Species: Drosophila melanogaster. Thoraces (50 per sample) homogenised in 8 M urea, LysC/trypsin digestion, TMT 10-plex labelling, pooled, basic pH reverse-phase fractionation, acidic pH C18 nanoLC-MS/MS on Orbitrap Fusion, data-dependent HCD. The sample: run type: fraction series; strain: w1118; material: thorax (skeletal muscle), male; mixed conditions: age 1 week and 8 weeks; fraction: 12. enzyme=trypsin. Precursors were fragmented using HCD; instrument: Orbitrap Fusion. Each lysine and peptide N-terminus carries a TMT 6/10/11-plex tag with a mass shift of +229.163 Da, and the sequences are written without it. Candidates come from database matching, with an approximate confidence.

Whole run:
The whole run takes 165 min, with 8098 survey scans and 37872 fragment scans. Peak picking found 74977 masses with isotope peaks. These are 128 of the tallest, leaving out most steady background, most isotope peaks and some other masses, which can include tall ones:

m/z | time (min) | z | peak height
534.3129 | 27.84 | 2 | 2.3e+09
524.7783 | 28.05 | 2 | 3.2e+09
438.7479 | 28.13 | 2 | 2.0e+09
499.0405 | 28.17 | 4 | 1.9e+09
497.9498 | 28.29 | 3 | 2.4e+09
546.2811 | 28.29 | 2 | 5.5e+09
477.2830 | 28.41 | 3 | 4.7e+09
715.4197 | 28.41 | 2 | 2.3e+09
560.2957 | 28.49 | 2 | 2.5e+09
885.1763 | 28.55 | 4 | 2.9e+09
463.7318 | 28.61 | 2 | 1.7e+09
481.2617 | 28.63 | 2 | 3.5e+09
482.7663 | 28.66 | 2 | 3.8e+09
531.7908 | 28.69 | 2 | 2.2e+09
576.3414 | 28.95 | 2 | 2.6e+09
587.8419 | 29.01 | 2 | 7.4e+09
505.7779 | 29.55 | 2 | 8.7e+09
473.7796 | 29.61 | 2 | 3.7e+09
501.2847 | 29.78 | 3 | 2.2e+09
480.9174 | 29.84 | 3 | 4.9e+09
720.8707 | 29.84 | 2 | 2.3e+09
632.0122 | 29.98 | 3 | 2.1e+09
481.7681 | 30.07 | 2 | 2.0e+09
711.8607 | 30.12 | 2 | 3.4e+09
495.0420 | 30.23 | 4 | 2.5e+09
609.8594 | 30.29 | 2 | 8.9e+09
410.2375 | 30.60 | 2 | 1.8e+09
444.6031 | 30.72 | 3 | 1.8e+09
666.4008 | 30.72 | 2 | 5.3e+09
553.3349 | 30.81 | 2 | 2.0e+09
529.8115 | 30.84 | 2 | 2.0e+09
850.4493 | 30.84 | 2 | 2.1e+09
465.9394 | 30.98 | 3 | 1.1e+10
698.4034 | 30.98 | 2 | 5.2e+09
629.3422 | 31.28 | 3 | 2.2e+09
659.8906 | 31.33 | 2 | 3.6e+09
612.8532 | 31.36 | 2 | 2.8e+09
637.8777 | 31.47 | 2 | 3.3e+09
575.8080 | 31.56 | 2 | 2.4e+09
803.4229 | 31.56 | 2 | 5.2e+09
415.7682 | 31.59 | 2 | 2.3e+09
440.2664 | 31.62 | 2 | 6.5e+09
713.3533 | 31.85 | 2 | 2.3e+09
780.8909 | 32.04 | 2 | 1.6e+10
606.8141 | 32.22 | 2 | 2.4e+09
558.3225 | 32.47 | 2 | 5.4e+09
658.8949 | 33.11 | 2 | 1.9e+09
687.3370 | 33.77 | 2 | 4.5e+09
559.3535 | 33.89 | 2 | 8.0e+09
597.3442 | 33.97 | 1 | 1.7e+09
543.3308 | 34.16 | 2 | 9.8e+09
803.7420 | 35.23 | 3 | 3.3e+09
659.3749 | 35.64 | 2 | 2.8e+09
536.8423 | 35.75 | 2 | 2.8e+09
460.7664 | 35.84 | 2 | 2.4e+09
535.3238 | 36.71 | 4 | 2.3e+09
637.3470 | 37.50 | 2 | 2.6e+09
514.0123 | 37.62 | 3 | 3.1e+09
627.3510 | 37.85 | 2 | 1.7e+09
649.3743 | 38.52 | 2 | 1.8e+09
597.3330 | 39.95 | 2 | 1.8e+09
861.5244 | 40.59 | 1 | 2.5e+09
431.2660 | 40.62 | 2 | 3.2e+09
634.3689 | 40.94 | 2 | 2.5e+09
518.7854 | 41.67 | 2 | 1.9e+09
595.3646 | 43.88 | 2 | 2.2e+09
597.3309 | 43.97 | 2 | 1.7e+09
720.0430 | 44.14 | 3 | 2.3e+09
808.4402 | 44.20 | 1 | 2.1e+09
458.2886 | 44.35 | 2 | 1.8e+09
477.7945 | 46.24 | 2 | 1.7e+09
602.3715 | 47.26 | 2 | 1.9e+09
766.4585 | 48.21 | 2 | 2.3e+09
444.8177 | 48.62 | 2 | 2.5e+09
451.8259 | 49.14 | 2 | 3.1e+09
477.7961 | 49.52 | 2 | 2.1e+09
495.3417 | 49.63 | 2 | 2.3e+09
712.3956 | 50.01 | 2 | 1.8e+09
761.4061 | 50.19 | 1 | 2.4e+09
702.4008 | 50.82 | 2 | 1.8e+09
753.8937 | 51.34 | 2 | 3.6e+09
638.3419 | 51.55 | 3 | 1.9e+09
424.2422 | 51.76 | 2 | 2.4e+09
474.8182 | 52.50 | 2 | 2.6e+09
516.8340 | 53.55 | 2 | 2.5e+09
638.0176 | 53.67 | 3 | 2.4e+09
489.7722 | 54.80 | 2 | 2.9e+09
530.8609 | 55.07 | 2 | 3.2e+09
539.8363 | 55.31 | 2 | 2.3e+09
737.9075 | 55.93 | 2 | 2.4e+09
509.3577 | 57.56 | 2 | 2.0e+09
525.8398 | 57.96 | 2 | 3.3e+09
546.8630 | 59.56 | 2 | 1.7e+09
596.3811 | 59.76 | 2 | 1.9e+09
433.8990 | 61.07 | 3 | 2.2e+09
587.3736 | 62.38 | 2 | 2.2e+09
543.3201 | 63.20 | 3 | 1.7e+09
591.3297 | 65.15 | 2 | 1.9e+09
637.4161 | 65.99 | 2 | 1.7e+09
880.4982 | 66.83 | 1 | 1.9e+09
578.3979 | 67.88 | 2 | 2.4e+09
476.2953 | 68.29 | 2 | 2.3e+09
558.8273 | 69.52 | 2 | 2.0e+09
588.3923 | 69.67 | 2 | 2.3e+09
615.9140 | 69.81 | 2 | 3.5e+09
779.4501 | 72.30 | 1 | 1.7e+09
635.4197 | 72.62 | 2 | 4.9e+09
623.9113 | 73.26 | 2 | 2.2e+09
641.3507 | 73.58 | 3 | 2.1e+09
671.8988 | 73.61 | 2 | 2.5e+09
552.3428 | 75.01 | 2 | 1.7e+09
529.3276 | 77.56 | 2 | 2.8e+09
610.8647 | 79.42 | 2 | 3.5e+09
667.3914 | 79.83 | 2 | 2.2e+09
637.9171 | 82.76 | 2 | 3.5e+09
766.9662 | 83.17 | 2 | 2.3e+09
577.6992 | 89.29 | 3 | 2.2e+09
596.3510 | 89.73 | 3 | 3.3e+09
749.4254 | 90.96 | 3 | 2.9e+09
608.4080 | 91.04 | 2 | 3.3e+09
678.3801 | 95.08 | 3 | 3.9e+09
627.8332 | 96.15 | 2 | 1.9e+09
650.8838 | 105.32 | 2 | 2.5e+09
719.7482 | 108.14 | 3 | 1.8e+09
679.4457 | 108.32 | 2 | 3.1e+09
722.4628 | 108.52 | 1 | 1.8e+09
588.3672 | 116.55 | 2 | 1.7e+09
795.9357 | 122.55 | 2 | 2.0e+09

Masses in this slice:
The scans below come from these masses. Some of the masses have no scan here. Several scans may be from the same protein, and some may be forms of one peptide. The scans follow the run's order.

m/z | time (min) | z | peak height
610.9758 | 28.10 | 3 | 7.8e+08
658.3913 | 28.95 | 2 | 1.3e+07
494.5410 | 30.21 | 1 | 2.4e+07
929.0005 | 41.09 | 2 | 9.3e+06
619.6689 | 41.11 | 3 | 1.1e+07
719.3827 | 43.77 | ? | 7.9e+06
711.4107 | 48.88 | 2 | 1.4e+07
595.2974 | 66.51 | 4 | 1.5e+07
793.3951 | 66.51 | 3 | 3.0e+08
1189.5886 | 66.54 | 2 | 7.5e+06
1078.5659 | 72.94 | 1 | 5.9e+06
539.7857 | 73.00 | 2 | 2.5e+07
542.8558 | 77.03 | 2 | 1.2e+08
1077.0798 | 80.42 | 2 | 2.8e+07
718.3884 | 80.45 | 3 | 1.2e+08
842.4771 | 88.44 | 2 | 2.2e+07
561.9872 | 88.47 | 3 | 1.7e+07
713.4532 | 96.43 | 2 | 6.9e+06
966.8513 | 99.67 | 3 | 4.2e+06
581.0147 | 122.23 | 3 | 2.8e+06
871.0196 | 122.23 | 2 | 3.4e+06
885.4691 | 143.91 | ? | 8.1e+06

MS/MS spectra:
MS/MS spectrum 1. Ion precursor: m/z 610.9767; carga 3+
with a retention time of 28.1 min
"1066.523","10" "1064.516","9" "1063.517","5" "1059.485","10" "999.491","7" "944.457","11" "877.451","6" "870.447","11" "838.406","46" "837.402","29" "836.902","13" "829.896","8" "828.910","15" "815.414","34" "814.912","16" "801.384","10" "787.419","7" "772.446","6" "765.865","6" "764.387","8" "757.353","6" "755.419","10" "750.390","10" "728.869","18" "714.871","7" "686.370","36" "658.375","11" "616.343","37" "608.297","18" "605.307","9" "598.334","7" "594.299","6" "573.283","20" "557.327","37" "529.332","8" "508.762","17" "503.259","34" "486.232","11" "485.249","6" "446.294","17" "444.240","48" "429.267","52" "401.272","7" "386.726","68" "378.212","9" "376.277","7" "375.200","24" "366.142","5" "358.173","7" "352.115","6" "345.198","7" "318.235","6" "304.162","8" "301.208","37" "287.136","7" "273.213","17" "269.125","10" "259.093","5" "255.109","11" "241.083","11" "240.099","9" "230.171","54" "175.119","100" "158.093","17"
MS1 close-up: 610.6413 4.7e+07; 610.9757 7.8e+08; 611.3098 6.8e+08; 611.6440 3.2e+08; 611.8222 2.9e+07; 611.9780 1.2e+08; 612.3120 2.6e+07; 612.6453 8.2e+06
Peptide call: AQQEEEDRIQAER, 99%
Source protein: Glutactin (Glt, P33438)
Ion assignments:
y1-NH3	158.093
y1	175.119
cleaved tag	230.171
EE-H2O internal	241.083
EE internal	259.093
a1	273.213
y2-NH3	287.136
b1	301.208
y2	304.162
y3-NH3	358.173
y3	375.200
y6-NH3++	378.212
y6++	386.726
a2	401.272
b2	429.267
y7++	444.240
y4-H2O	485.249
y4-NH3	486.232
y4	503.259
y8++	508.762
a3	529.332
b3	557.327
y9++	573.283
y5-H2O	598.334
p-NH3+++	605.307
b8++	608.297
y5	616.343
a4	658.375
b4	686.370
b10++	728.869
y6-NH3	755.419
y12-NH3++	757.353
b11++	764.387
y12++	765.865
y6	772.446
a5	787.419
b5	815.414
b12++	828.910
y7-NH3	870.447
b6	944.457
y8-NH3	999.491
b7	1059.485

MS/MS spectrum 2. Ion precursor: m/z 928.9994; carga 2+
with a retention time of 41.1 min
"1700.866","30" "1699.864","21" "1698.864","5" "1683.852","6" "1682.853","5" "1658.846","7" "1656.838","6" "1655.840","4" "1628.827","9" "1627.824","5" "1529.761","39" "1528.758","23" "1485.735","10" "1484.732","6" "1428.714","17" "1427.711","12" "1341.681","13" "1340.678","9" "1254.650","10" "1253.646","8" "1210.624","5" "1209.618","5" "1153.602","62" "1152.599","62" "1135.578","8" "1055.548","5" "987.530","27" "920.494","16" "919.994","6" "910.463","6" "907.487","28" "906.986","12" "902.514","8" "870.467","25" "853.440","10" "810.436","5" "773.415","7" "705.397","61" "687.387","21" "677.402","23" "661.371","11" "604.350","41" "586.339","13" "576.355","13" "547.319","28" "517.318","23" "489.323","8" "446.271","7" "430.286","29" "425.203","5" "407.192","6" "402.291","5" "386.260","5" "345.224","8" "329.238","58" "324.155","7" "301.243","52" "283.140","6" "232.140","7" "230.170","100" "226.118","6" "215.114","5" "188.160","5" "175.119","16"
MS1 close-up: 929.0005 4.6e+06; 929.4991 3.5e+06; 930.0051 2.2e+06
Peptide call: VTSSTPQGPPETTLGR, 99%
Source protein: FI14001p1 (SNF4Agamma, Q7JQX9)
Ion assignments:
y1	175.119
y2-NH3	215.114
PQ internal	226.118
cleaved tag	230.170
y2	232.140
PQG internal	283.140
a1	301.243
PPE internal	324.155
b1	329.238
y3	345.224
a2	402.291
PPET internal	425.203
b2	430.286
y4	446.271
a3	489.323
b3	517.318
y5	547.319
a4	576.355
b4-H2O	586.339
b4	604.350
a5	677.402
b5-H2O	687.387
b5	705.397
y7	773.415
y8-NH3	853.440
y8	870.467
y9-NH3	910.463
p-H2O++	919.994
b8	987.530
y10	1055.548
y11-NH3	1135.578
y11	1152.599
y11 isotope	1153.602
y12	1253.646
y12 isotope	1254.650
y13	1340.678
y13 isotope	1341.681
y14	1427.711
y14 isotope	1428.714
y15	1528.758
y15 isotope	1529.761

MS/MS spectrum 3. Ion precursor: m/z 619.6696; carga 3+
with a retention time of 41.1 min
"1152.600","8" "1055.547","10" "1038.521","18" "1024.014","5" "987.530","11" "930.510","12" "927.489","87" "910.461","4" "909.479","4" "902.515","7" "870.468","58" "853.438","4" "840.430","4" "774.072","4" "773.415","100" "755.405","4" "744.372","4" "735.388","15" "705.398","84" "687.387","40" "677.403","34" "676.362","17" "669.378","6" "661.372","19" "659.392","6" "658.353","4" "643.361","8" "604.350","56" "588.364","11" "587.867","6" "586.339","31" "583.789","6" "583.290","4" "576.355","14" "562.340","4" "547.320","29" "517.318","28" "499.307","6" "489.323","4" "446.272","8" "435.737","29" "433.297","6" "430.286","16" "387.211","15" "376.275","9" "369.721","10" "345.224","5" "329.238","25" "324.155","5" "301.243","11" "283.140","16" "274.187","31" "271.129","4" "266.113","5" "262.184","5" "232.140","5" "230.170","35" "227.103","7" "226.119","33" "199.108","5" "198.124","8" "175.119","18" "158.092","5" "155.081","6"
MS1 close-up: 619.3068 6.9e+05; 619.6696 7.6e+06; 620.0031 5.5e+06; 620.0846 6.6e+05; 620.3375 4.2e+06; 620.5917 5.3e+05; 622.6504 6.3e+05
Same neutral mass as scan 2, in a different charge state and at about the same time. Shared peaks include that scan's y2, y3, y4, y5, y7, y8, y10 and y11.
Peptide call: VTSSTPQGPPETTLGR, 99%
Source protein: FI14001p1 (SNF4Agamma, Q7JQX9)
Ion assignments:
GP internal	155.081
y1-NH3	158.092
y1	175.119
PQ-CO internal	198.124
TP internal	199.108
PQ internal	226.119
PE internal	227.103
cleaved tag	230.170
y2	232.140
PQG internal	283.140
a1	301.243
PPE internal	324.155
b1	329.238
y3	345.224
y7++	387.211
b2	430.286
y8++	435.737
y4	446.272
a3	489.323
b3-H2O	499.307
b3	517.318
y5	547.320
a4	576.355
b4-H2O	586.339
b4	604.350
y6-H2O	658.353
y6	676.362
a5	677.403
b5-H2O	687.387
b5	705.398
y7-H2O	755.405
y7	773.415
y8-NH3	853.438
y8	870.468
a7	902.515
y9-H2O	909.479
y9-NH3	910.461
y9	927.489
b7	930.510
b8	987.530
y10-NH3	1038.521
y10	1055.547
y11	1152.600

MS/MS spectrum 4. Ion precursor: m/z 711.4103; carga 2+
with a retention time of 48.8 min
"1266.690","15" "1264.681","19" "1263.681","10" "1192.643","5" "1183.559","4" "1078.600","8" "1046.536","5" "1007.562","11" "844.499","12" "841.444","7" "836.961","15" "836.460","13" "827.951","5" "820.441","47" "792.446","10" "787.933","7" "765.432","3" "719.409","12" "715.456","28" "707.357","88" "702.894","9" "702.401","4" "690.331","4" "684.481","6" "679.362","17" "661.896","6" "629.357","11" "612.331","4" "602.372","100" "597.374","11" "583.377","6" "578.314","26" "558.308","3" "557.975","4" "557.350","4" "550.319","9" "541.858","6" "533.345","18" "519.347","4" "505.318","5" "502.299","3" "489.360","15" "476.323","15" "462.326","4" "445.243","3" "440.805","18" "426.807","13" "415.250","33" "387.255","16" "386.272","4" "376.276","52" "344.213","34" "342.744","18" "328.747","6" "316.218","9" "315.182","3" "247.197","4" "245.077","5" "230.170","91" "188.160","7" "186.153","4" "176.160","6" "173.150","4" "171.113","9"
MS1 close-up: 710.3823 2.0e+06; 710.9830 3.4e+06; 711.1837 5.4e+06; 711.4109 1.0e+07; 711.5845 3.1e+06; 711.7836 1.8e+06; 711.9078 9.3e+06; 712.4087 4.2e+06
Peptide call: NAYELPEK, 90%
Source protein: Nuclear pore complex protein Nup88 (mbo, Q9GYU8)
Ion assignments:
cleaved tag	230.170
a1	316.218
b1	344.213
y1	376.276
a2	387.255
b2	415.250
y2	505.318
a3	550.319
b3	578.314
y3	602.372
a4	679.362
b4-NH3	690.331
p-H2O++	702.401
p-NH3++	702.894
b4	707.357
y4	715.456
a5	792.446
b5	820.441
y5	844.499
y6	1007.562
b7	1046.536
y7	1078.600

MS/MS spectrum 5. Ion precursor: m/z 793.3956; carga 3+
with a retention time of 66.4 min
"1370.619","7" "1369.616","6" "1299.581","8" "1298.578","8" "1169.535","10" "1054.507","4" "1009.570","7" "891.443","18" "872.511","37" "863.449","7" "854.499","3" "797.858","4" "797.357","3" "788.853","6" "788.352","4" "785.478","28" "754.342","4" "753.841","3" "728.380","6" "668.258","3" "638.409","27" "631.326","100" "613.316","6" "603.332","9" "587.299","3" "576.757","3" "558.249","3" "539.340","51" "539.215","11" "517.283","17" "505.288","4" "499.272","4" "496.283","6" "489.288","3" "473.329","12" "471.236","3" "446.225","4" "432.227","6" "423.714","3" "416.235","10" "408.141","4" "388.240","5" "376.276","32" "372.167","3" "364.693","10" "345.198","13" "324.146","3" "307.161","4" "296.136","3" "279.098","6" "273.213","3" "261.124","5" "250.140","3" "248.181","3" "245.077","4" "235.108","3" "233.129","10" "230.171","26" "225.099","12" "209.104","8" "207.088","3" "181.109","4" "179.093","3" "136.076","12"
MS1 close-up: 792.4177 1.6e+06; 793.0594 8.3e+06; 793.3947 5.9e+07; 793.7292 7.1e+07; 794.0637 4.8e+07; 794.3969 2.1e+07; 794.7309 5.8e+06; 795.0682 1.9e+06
Peptide call: DATNPYYDEAHSFVYK, 99%
Source protein: Glutathione S transferase T1 (GstT1, Q7K0B6)
Ion assignments:
immonium Y	136.076
AH-CO internal	181.109
HS-H2O internal	207.088
AH internal	209.104
HS internal	225.099
cleaved tag	230.171
PY-CO internal	233.129
SF internal	235.108
DE internal	245.077
PY internal	261.124
YD internal	279.098
AHS internal	296.136
b1	345.198
HSF internal	372.167
y1	376.276
a2	388.240
YDE internal	408.141
b2	416.235
HSFV internal	471.236
a3	489.288
y6-H2O++	496.283
b3-H2O	499.272
y6++	505.288
b3	517.283
PYYD internal	539.215
y2	539.340
a4	603.332
b4-H2O	613.316
b4	631.326
y3	638.409
PYYDE internal	668.258
b5	728.380
b11++	753.841
b11++ isotope	754.342
y4	785.478
b12-H2O++	788.352
b12-H2O++ isotope	788.853
b12++	797.357
b12++ isotope	797.858
y5-H2O	854.499
a6	863.449
y5	872.511
b6	891.443
y6	1009.570
b7	1054.507
b8	1169.535
b9	1298.578
b9 isotope	1299.581
b10	1369.616
b10 isotope	1370.619

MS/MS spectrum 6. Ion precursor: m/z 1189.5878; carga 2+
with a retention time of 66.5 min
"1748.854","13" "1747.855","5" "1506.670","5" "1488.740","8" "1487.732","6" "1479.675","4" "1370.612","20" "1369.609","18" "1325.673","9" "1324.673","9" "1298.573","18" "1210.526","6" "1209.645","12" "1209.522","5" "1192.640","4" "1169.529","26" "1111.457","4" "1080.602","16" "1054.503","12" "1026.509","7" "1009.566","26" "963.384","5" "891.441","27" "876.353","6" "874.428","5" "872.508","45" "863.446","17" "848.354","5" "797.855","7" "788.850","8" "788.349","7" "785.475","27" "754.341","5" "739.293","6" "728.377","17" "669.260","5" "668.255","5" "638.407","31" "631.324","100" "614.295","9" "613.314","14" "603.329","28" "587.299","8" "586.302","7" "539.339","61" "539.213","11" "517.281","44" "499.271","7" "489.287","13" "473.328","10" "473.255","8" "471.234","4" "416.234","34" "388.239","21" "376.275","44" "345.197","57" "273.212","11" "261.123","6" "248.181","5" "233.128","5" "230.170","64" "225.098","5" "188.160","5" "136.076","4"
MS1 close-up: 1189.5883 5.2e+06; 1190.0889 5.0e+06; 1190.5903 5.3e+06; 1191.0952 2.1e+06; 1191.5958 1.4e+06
The same neutral mass as scan 5, at another charge and at about the same time. Recurring here: that scan's b9, b10, y1, y2, y3, y4, y5 and y6.
Peptide call: DATNPYYDEAHSFVYK, 99%
Source protein: Glutathione S transferase T1 (GstT1, Q7K0B6)
Ion assignments:
immonium Y	136.076
HS internal	225.098
cleaved tag	230.170
PY-CO internal	233.128
PY internal	261.123
b1	345.197
y1	376.275
a2	388.239
b2	416.234
HSFV internal	471.234
a3	489.287
b3-H2O	499.271
b3	517.281
PYYD internal	539.213
y2	539.339
a4	603.329
b4-H2O	613.314
b4-NH3	614.295
b4	631.324
y3	638.407
PYYDE internal	668.255
b5	728.377
PYYDEA internal	739.293
y4	785.475
b12-H2O++	788.349
b12-H2O++ isotope	788.850
a6	863.446
y5	872.508
y12++	874.428
b6	891.441
y6	1009.566
a7	1026.509
b7	1054.503
y7	1080.602
b8	1169.529
y8	1209.645
b9	1298.573
y9	1324.673
y9 isotope	1325.673
b10	1369.609
b10 isotope	1370.612
y10	1487.732
y10 isotope	1488.740
b11	1506.670
y12	1747.855

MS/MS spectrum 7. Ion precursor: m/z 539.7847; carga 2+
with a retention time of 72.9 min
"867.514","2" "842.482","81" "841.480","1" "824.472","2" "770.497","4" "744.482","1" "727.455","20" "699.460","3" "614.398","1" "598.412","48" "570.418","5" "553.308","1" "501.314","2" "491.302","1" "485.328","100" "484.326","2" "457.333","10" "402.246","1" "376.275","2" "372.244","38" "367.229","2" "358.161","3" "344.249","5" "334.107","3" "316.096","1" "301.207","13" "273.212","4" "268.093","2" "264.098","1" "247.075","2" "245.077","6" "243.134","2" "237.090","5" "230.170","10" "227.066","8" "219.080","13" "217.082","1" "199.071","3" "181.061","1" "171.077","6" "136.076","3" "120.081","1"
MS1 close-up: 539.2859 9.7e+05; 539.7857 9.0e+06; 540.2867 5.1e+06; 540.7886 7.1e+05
Peptide call: AALIEDMS, 99%
Source protein: Eukaryotic translation initiation factor 6 (eIF6, P56538)
Ion assignments:
ED-CO internal	217.082
y2-H2O	219.080
ED-H2O internal	227.066
cleaved tag	230.170
y2	237.090
IE internal	243.134
ED internal	245.077
DM internal	247.075
a1	273.212
b1	301.207
y3-H2O	334.107
a2	344.249
IED internal	358.161
b2	372.244
a3	457.333
b3	485.328
a4	570.418
b4	598.412
a5	699.460
b5	727.455
b6-H2O	824.472
b6	842.482

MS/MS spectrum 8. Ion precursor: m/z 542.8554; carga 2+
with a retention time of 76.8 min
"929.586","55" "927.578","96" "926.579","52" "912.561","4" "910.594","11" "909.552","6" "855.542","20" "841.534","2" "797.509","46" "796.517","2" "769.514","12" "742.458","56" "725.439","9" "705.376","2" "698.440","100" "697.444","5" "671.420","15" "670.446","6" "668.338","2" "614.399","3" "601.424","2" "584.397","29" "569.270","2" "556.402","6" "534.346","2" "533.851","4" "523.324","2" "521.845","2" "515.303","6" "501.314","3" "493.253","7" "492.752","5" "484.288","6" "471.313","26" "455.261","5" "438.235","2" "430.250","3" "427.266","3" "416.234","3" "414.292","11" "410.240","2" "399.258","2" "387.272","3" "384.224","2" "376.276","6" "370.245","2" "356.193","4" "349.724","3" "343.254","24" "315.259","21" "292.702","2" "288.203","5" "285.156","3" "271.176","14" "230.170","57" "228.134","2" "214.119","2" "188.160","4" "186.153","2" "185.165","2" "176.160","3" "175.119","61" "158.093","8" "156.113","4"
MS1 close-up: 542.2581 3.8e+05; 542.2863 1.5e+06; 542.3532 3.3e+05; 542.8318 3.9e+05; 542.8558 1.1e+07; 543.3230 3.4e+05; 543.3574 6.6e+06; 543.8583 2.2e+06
Peptide call: IAVANVLR, 70%
Ion assignments:
y1-NH3	158.093
y1	175.119
NV internal	214.119
cleaved tag	230.170
y2-NH3	271.176
VAN internal	285.156
y2	288.203
a1	315.259
b1	343.254
AVAN internal	356.193
y3-NH3	370.245
VANV internal	384.224
y3	387.272
b2	414.292
y4-NH3	484.288
y4	501.314
p-H2O++	533.851
p-NH3++	534.346
a4	556.402
b4	584.397
a5	670.446
y6	671.420
b5	698.440
y7	742.458
a6	769.514
b6	797.509
b7	910.594

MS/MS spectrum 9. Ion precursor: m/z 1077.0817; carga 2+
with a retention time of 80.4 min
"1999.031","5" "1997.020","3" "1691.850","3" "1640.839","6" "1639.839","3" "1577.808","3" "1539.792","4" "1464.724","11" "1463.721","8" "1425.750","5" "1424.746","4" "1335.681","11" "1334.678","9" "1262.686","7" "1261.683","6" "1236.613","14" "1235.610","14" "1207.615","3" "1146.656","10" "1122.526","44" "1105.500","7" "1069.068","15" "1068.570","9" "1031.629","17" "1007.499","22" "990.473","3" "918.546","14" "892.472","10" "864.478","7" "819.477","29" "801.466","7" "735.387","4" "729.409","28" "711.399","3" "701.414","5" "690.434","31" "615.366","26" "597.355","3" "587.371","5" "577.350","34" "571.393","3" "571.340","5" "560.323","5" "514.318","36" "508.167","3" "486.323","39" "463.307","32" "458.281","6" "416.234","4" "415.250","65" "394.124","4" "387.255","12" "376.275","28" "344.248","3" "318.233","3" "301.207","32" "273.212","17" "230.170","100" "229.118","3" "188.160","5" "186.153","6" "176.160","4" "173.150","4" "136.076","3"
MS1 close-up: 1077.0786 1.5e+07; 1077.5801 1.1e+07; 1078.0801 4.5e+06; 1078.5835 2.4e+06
Peptide call: ANVTNYDDLVELNSK, 99%
Source protein: Short-chain dehydrogenase/reductase 3 (Dmel\CG13833, Q9VCS2)
Ion assignments:
immonium Y	136.076
DL internal	229.118
cleaved tag	230.170
a1	273.212
b1	301.207
y1	376.275
a2	387.255
YDD internal	394.124
b2	415.250
y2	463.307
a3	486.323
NYDD internal	508.167
b3	514.318
y3-NH3	560.323
y3	577.350
a4	587.371
b4-H2O	597.355
b4	615.366
y4	690.434
a5	701.414
b5-H2O	711.399
b5	729.409
y5-H2O	801.466
y5	819.477
a6	864.478
b6	892.472
y6	918.546
b7-NH3	990.473
b7	1007.499
y7	1031.629
p-NH3++	1068.570
p-NH3++ isotope	1069.068
b8-NH3	1105.500
b8	1122.526
y8	1146.656
a9	1207.615
b9	1235.610
b9 isotope	1236.613
y9	1261.683
y9 isotope	1262.686
b10	1334.678
b10 isotope	1335.681
y10	1424.746
y10 isotope	1425.750
b11	1463.721
b11 isotope	1464.724
y12	1639.839

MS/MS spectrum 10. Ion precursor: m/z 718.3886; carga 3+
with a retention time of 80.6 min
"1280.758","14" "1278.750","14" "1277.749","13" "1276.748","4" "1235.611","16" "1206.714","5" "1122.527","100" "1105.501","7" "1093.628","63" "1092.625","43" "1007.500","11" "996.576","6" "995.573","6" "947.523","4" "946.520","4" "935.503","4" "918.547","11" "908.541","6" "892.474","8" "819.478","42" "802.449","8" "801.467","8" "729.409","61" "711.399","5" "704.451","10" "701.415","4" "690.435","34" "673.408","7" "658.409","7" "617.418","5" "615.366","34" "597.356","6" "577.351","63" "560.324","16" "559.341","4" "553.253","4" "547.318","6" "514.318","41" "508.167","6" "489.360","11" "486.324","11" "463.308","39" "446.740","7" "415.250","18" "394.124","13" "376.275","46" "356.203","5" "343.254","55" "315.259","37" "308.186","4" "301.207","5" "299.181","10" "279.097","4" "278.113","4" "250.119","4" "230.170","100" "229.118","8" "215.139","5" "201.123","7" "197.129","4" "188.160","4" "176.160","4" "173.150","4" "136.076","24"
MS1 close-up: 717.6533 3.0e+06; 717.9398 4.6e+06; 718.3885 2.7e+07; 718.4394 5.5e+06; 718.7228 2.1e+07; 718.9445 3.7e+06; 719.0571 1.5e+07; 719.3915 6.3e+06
The same neutral mass as scan 9, in a different charge state and at about the same time. Shared peaks include scan 9's b8, b9, y1, y2, y3, y4, y5 and y6.
Peptide call: ANVTNYDDLVELNSK, 99%
Source protein: Short-chain dehydrogenase/reductase 3 (Dmel\CG13833, Q9VCS2)
Ion assignments:
immonium Y	136.076
VT internal	201.123
DL internal	229.118
cleaved tag	230.170
NY-CO internal	250.119
NY internal	278.113
YD internal	279.097
b1	301.207
y1	376.275
YDD internal	394.124
b2	415.250
y2	463.308
a3	486.324
NYDD internal	508.167
b3	514.318
y3-H2O	559.341
y3-NH3	560.324
y3	577.351
b4-H2O	597.356
b4	615.366
y4-NH3	673.408
y4	690.435
a5	701.415
b5-H2O	711.399
b5	729.409
y5-H2O	801.467
y5-NH3	802.449
y5	819.478
b6	892.474
y6	918.547
b7	1007.500
b8-NH3	1105.501
b8	1122.527
b9	1235.611
Probably mixed in: LPSGFSQLK [z=2] - y2 489.360, y3 617.418, y4 704.451, y6 908.541, b7 946.520, y7 995.573, y8 1092.625

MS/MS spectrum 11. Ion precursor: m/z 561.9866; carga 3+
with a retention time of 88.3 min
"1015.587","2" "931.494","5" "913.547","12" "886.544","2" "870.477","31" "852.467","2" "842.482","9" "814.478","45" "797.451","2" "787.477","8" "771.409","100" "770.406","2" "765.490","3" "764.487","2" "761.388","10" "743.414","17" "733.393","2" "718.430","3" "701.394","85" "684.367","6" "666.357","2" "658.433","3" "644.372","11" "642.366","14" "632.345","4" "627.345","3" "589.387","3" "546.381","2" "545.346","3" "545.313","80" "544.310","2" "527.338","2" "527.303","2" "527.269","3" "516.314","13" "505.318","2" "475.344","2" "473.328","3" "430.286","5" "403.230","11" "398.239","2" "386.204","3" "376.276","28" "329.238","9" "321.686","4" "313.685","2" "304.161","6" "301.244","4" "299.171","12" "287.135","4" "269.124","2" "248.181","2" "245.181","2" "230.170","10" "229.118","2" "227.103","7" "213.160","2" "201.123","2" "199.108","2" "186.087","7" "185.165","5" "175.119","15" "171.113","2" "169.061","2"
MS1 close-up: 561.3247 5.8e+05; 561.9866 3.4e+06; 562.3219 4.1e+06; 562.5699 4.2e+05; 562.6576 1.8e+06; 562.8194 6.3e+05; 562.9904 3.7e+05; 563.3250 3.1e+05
Peptide call: VTDPEVIGQLVER, 99%
Source protein: N-acetylglucosamine-6-phosphate deacetylase (CG17065, Q9VR81)
Ion assignments:
IG internal	171.113
y1	175.119
VI-CO internal	185.165
GQ internal	186.087
PE-CO internal	199.108
EV-CO internal	201.123
VI internal	213.160
PE internal	227.103
EV internal	229.118
cleaved tag	230.170
y2-NH3	287.135
IGQ internal	299.171
a1	301.244
y2	304.161
y5-H2O++	313.685
b1	329.238
y3-NH3	386.204
VIGQ internal	398.239
y3	403.230
b2	430.286
y4	516.314
b3-H2O	527.303
b3	545.313
y5-NH3	627.345
b4	642.366
y5	644.372
y6-NH3	684.367
y6	701.394
a5	743.414
b5	771.409
y7-NH3	797.451
y7	814.478
p++	842.482
b6-H2O	852.467
b6	870.477
y8	913.547

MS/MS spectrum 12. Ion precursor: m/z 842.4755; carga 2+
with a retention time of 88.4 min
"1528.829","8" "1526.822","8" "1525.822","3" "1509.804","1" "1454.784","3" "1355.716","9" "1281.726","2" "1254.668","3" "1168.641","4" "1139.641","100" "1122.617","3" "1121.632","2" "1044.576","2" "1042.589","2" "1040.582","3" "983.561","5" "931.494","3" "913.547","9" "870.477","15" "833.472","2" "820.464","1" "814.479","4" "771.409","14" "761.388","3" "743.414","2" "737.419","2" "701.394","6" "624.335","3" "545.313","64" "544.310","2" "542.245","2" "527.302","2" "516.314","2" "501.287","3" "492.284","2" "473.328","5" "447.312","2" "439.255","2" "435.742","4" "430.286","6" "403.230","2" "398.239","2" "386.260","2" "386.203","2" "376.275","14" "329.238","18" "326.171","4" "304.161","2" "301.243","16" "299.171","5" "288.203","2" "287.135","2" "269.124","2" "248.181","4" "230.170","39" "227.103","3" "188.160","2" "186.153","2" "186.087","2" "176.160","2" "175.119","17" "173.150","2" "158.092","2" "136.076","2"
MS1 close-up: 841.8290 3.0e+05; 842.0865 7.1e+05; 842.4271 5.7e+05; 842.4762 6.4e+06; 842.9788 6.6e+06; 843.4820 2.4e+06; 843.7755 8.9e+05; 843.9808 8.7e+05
The same neutral mass as scan 11, in a different charge state and at about the same time. Shared peaks include scan 11's b6, y1, y2, y3, y4, y6, y7 and y8.
Peptide call: VTDPEVIGQLVER, 99%
Source protein: N-acetylglucosamine-6-phosphate deacetylase (CG17065, Q9VR81)
Ion assignments:
y1-NH3	158.092
y1	175.119
GQ internal	186.087
PE internal	227.103
cleaved tag	230.170
y2-NH3	287.135
IGQ internal	299.171
a1	301.243
y2	304.161
PEV internal	326.171
b1	329.238
y3-NH3	386.203
VIGQ internal	398.239
y3	403.230
b2	430.286
PEVI internal	439.255
y4	516.314
b3-H2O	527.302
b3	545.313
PEVIGQ internal	624.335
y6	701.394
a5	743.414
b5	771.409
y7	814.479
p-H2O++	833.472
b6	870.477
y8	913.547
b7	983.561
b8	1040.582
y9	1042.589
y10-H2O	1121.632
y10-NH3	1122.617
y10	1139.641
b9	1168.641
y11	1254.668
b10	1281.726
y12	1355.716

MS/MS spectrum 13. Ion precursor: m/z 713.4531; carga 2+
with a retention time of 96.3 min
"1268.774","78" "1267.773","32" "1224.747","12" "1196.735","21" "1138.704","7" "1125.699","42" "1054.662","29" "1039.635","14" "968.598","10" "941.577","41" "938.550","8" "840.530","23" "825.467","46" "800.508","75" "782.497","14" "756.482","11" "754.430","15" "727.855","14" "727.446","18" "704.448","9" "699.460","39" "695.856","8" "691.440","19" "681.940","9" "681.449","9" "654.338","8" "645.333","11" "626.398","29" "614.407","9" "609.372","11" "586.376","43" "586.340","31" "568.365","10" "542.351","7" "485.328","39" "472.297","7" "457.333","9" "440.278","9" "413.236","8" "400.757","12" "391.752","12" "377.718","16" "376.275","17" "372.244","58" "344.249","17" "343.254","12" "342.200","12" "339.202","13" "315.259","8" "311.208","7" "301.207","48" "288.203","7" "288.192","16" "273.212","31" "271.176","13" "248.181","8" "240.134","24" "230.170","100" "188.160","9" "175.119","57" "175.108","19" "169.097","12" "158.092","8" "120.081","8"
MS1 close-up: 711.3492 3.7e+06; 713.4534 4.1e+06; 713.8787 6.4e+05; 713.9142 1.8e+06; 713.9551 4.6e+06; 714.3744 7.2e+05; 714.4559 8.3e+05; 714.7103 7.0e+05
Peptide call: AALTLTPAAVLR, 99%
Source protein: Iron-sulfur cluster assembly 1 homolog, mitochondrial (MagR, Q8T3X9)
Ion assignments:
y1-NH3	158.092
PA internal	169.097
y1	175.119
cleaved tag	230.170
PAA internal	240.134
y2-NH3	271.176
a1	273.212
y2	288.203
b1	301.207
PAAV internal	339.202
a2	344.249
b2	372.244
TLTP internal	413.236
a3	457.333
b3	485.328
b4-H2O	568.365
b4	586.376
y6-NH3	609.372
y6	626.398
b5-H2O	681.449
b5	699.460
p-H2O++	704.448
y7	727.446
b6-H2O	782.497
b6	800.508
y8	840.530
y9	941.577
b8	968.598
b9	1039.635
y10	1054.662
y11	1125.699
b10	1138.704

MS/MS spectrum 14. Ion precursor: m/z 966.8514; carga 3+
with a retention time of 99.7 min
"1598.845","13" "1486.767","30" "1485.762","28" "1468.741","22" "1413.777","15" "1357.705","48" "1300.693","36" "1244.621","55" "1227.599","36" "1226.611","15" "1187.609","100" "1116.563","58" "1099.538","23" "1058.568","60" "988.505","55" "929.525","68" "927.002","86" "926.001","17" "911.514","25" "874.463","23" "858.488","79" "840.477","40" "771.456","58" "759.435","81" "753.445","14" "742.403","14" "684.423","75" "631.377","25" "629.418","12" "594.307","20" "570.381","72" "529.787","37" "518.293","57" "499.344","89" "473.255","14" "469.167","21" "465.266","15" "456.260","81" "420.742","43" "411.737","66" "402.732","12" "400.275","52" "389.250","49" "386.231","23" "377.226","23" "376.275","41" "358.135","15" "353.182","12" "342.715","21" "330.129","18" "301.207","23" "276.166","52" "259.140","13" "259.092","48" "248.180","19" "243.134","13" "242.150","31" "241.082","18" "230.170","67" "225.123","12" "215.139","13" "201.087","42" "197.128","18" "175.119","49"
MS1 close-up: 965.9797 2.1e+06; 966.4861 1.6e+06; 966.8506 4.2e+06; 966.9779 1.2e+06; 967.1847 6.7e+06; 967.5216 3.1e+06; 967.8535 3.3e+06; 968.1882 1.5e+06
Peptide call: AVVANSSAEELLQLQQNDQIEITR, 99%
Source protein: Uncharacterized protein, isoform A (EP2317, Q9VK42)
Ion assignments:
y1	175.119
IT-H2O internal	197.128
AE internal	201.087
IT internal	215.139
EL-H2O internal	225.123
cleaved tag	230.170
EE-H2O internal	241.082
LQ internal	242.150
EL internal	243.134
EE internal	259.092
y2-NH3	259.140
y2	276.166
b1	301.207
AEE internal	330.129
QND internal	358.135
y3	389.250
b2	400.275
b3	499.344
y4	518.293
b4	570.381
y5	631.377
b5	684.423
y6-NH3	742.403
b6-H2O	753.445
y6	759.435
b6	771.456
b7-H2O	840.477
b7	858.488
y7	874.463
b8-H2O	911.514
b8	929.525
y8	988.505
b9	1058.568
y9-NH3	1099.538
y9	1116.563
b10	1187.609
y10-H2O	1226.611
y10-NH3	1227.599
y10	1244.621
b11	1300.693
y11	1357.705
b12	1413.777
y12-NH3	1468.741
y12	1485.762
y12 isotope	1486.767
y13	1598.845

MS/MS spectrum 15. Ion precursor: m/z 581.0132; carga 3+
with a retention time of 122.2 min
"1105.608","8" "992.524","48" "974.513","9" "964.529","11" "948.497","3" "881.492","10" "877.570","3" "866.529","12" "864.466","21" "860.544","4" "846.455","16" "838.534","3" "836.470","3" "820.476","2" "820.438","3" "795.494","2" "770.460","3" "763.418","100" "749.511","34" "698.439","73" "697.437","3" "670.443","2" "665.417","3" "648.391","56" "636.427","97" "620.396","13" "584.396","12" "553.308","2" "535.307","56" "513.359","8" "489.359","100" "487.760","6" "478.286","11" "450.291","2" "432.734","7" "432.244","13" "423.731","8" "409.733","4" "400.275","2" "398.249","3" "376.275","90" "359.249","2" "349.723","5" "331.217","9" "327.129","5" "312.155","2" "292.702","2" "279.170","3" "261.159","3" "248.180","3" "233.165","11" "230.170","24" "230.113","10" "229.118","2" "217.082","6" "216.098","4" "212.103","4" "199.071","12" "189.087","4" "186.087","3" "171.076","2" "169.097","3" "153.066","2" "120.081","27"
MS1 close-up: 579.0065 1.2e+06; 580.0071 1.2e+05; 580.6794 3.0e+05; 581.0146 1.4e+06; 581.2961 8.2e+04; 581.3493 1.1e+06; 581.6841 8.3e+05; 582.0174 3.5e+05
Peptide call: TFGLDTQLFLK, 99%
Source protein: Nuclear pore complex protein Nup88 (mbo, Q9GYU8)
Ion assignments:
immonium F	120.081
DT-CO internal	189.087
DT-H2O internal	199.071
TQ-H2O internal	212.103
DT internal	217.082
LD internal	229.118
TQ internal	230.113
cleaved tag	230.170
LF-CO internal	233.165
LF internal	261.159
b1	331.217
y1-NH3	359.249
y1	376.275
a2	450.291
b2	478.286
y2	489.359
b3	535.307
a4	620.396
y3	636.427
b4	648.391
y4	749.511
b5	763.418
a6	836.470
b6-H2O	846.455
y5-NH3	860.544
b6	864.466
y5	877.570
a7	964.529
b7-H2O	974.513
b7	992.524
b8	1105.608

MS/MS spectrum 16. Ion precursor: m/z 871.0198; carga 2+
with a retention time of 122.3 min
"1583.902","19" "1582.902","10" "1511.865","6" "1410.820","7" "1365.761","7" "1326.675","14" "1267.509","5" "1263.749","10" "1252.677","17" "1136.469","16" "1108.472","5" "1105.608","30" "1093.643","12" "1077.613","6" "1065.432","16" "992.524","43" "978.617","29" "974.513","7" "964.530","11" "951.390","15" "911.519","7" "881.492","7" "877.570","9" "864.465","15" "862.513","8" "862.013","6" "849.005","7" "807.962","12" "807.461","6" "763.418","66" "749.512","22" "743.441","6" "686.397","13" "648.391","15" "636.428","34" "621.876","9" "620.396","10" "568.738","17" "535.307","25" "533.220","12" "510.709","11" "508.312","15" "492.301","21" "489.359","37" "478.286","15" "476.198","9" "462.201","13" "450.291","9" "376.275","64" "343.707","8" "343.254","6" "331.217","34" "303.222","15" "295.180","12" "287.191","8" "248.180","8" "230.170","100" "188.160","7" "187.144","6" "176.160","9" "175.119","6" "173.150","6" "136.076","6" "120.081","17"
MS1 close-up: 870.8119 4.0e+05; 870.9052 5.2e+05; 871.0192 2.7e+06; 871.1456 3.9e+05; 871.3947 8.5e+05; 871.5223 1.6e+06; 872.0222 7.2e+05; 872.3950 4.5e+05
The same neutral mass as scan 15, in a different charge state and at about the same time. The peaks in common include that scan's b6, b7, b8, y1, y2, y3, y4 and y5.
Peptide call: TFGLDTQLFLK, 99%
Source protein: Nuclear pore complex protein Nup88 (mbo, Q9GYU8)
Ion assignments:
immonium F	120.081
cleaved tag	230.170
a1	303.222
b1	331.217
y1	376.275
a2	450.291
b2	478.286
y2	489.359
b3	535.307
a4	620.396
y3	636.428
b4	648.391
y4	749.512
b5	763.418
p-H2O++	862.013
p-H2O++ isotope	862.513
b6	864.465
y5	877.570
a7	964.530
b7-H2O	974.513
y6	978.617
b7	992.524
a8	1077.613
y7	1093.643
b8	1105.608
b9	1252.677
y9	1263.749
b10	1365.761
y10	1410.820

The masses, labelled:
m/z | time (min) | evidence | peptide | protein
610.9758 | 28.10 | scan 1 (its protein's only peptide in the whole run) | AQQEEEDRIQAER | Glt (rests on one peptide)
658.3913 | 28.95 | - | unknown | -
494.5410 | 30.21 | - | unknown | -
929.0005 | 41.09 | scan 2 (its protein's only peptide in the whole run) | VTSSTPQGPPETTLGR | SNF4Agamma (rests on one peptide)
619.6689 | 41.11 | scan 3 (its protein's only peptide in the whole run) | VTSSTPQGPPETTLGR | SNF4Agamma (rests on one peptide)
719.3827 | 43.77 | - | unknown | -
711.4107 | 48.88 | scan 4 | NAYELPEK | mbo
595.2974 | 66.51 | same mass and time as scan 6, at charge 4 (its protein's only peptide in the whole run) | DATNPYYDEAHSFVYK | GstT1 (rests on one peptide)
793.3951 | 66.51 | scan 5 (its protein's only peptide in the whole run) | DATNPYYDEAHSFVYK | GstT1 (rests on one peptide)
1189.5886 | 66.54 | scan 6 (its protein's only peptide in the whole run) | DATNPYYDEAHSFVYK | GstT1 (rests on one peptide)
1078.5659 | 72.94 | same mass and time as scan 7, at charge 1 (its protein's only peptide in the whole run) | AALIEDMS | eIF6 (rests on one peptide)
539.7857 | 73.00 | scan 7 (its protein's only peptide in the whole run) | AALIEDMS | eIF6 (rests on one peptide)
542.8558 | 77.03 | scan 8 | IAVANVLR (uncertain) | -
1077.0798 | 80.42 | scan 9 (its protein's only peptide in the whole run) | ANVTNYDDLVELNSK | Short-chain dehydrogenase/reductase 3 (Q9VCS2) (rests on one peptide)
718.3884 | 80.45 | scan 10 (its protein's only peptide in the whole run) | ANVTNYDDLVELNSK | Short-chain dehydrogenase/reductase 3 (Q9VCS2) (rests on one peptide)
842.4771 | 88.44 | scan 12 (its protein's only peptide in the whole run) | VTDPEVIGQLVER | CG17065 (rests on one peptide)
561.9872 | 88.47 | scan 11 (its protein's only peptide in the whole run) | VTDPEVIGQLVER | CG17065 (rests on one peptide)
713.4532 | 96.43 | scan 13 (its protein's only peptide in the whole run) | AALTLTPAAVLR | MagR (rests on one peptide)
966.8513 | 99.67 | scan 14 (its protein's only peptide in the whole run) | AVVANSSAEELLQLQQNDQIEITR | Uncharacterized protein, isoform A (Q9VK42) (rests on one peptide)
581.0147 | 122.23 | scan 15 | TFGLDTQLFLK | mbo
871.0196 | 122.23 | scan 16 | TFGLDTQLFLK | mbo
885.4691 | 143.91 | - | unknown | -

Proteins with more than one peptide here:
- Scans 4, 15 and 16: 2 peptides of Nuclear pore complex protein Nup88 (mbo, Q9GYU8). These scans cover residues 125-135 and 663-670 of its 702 residues.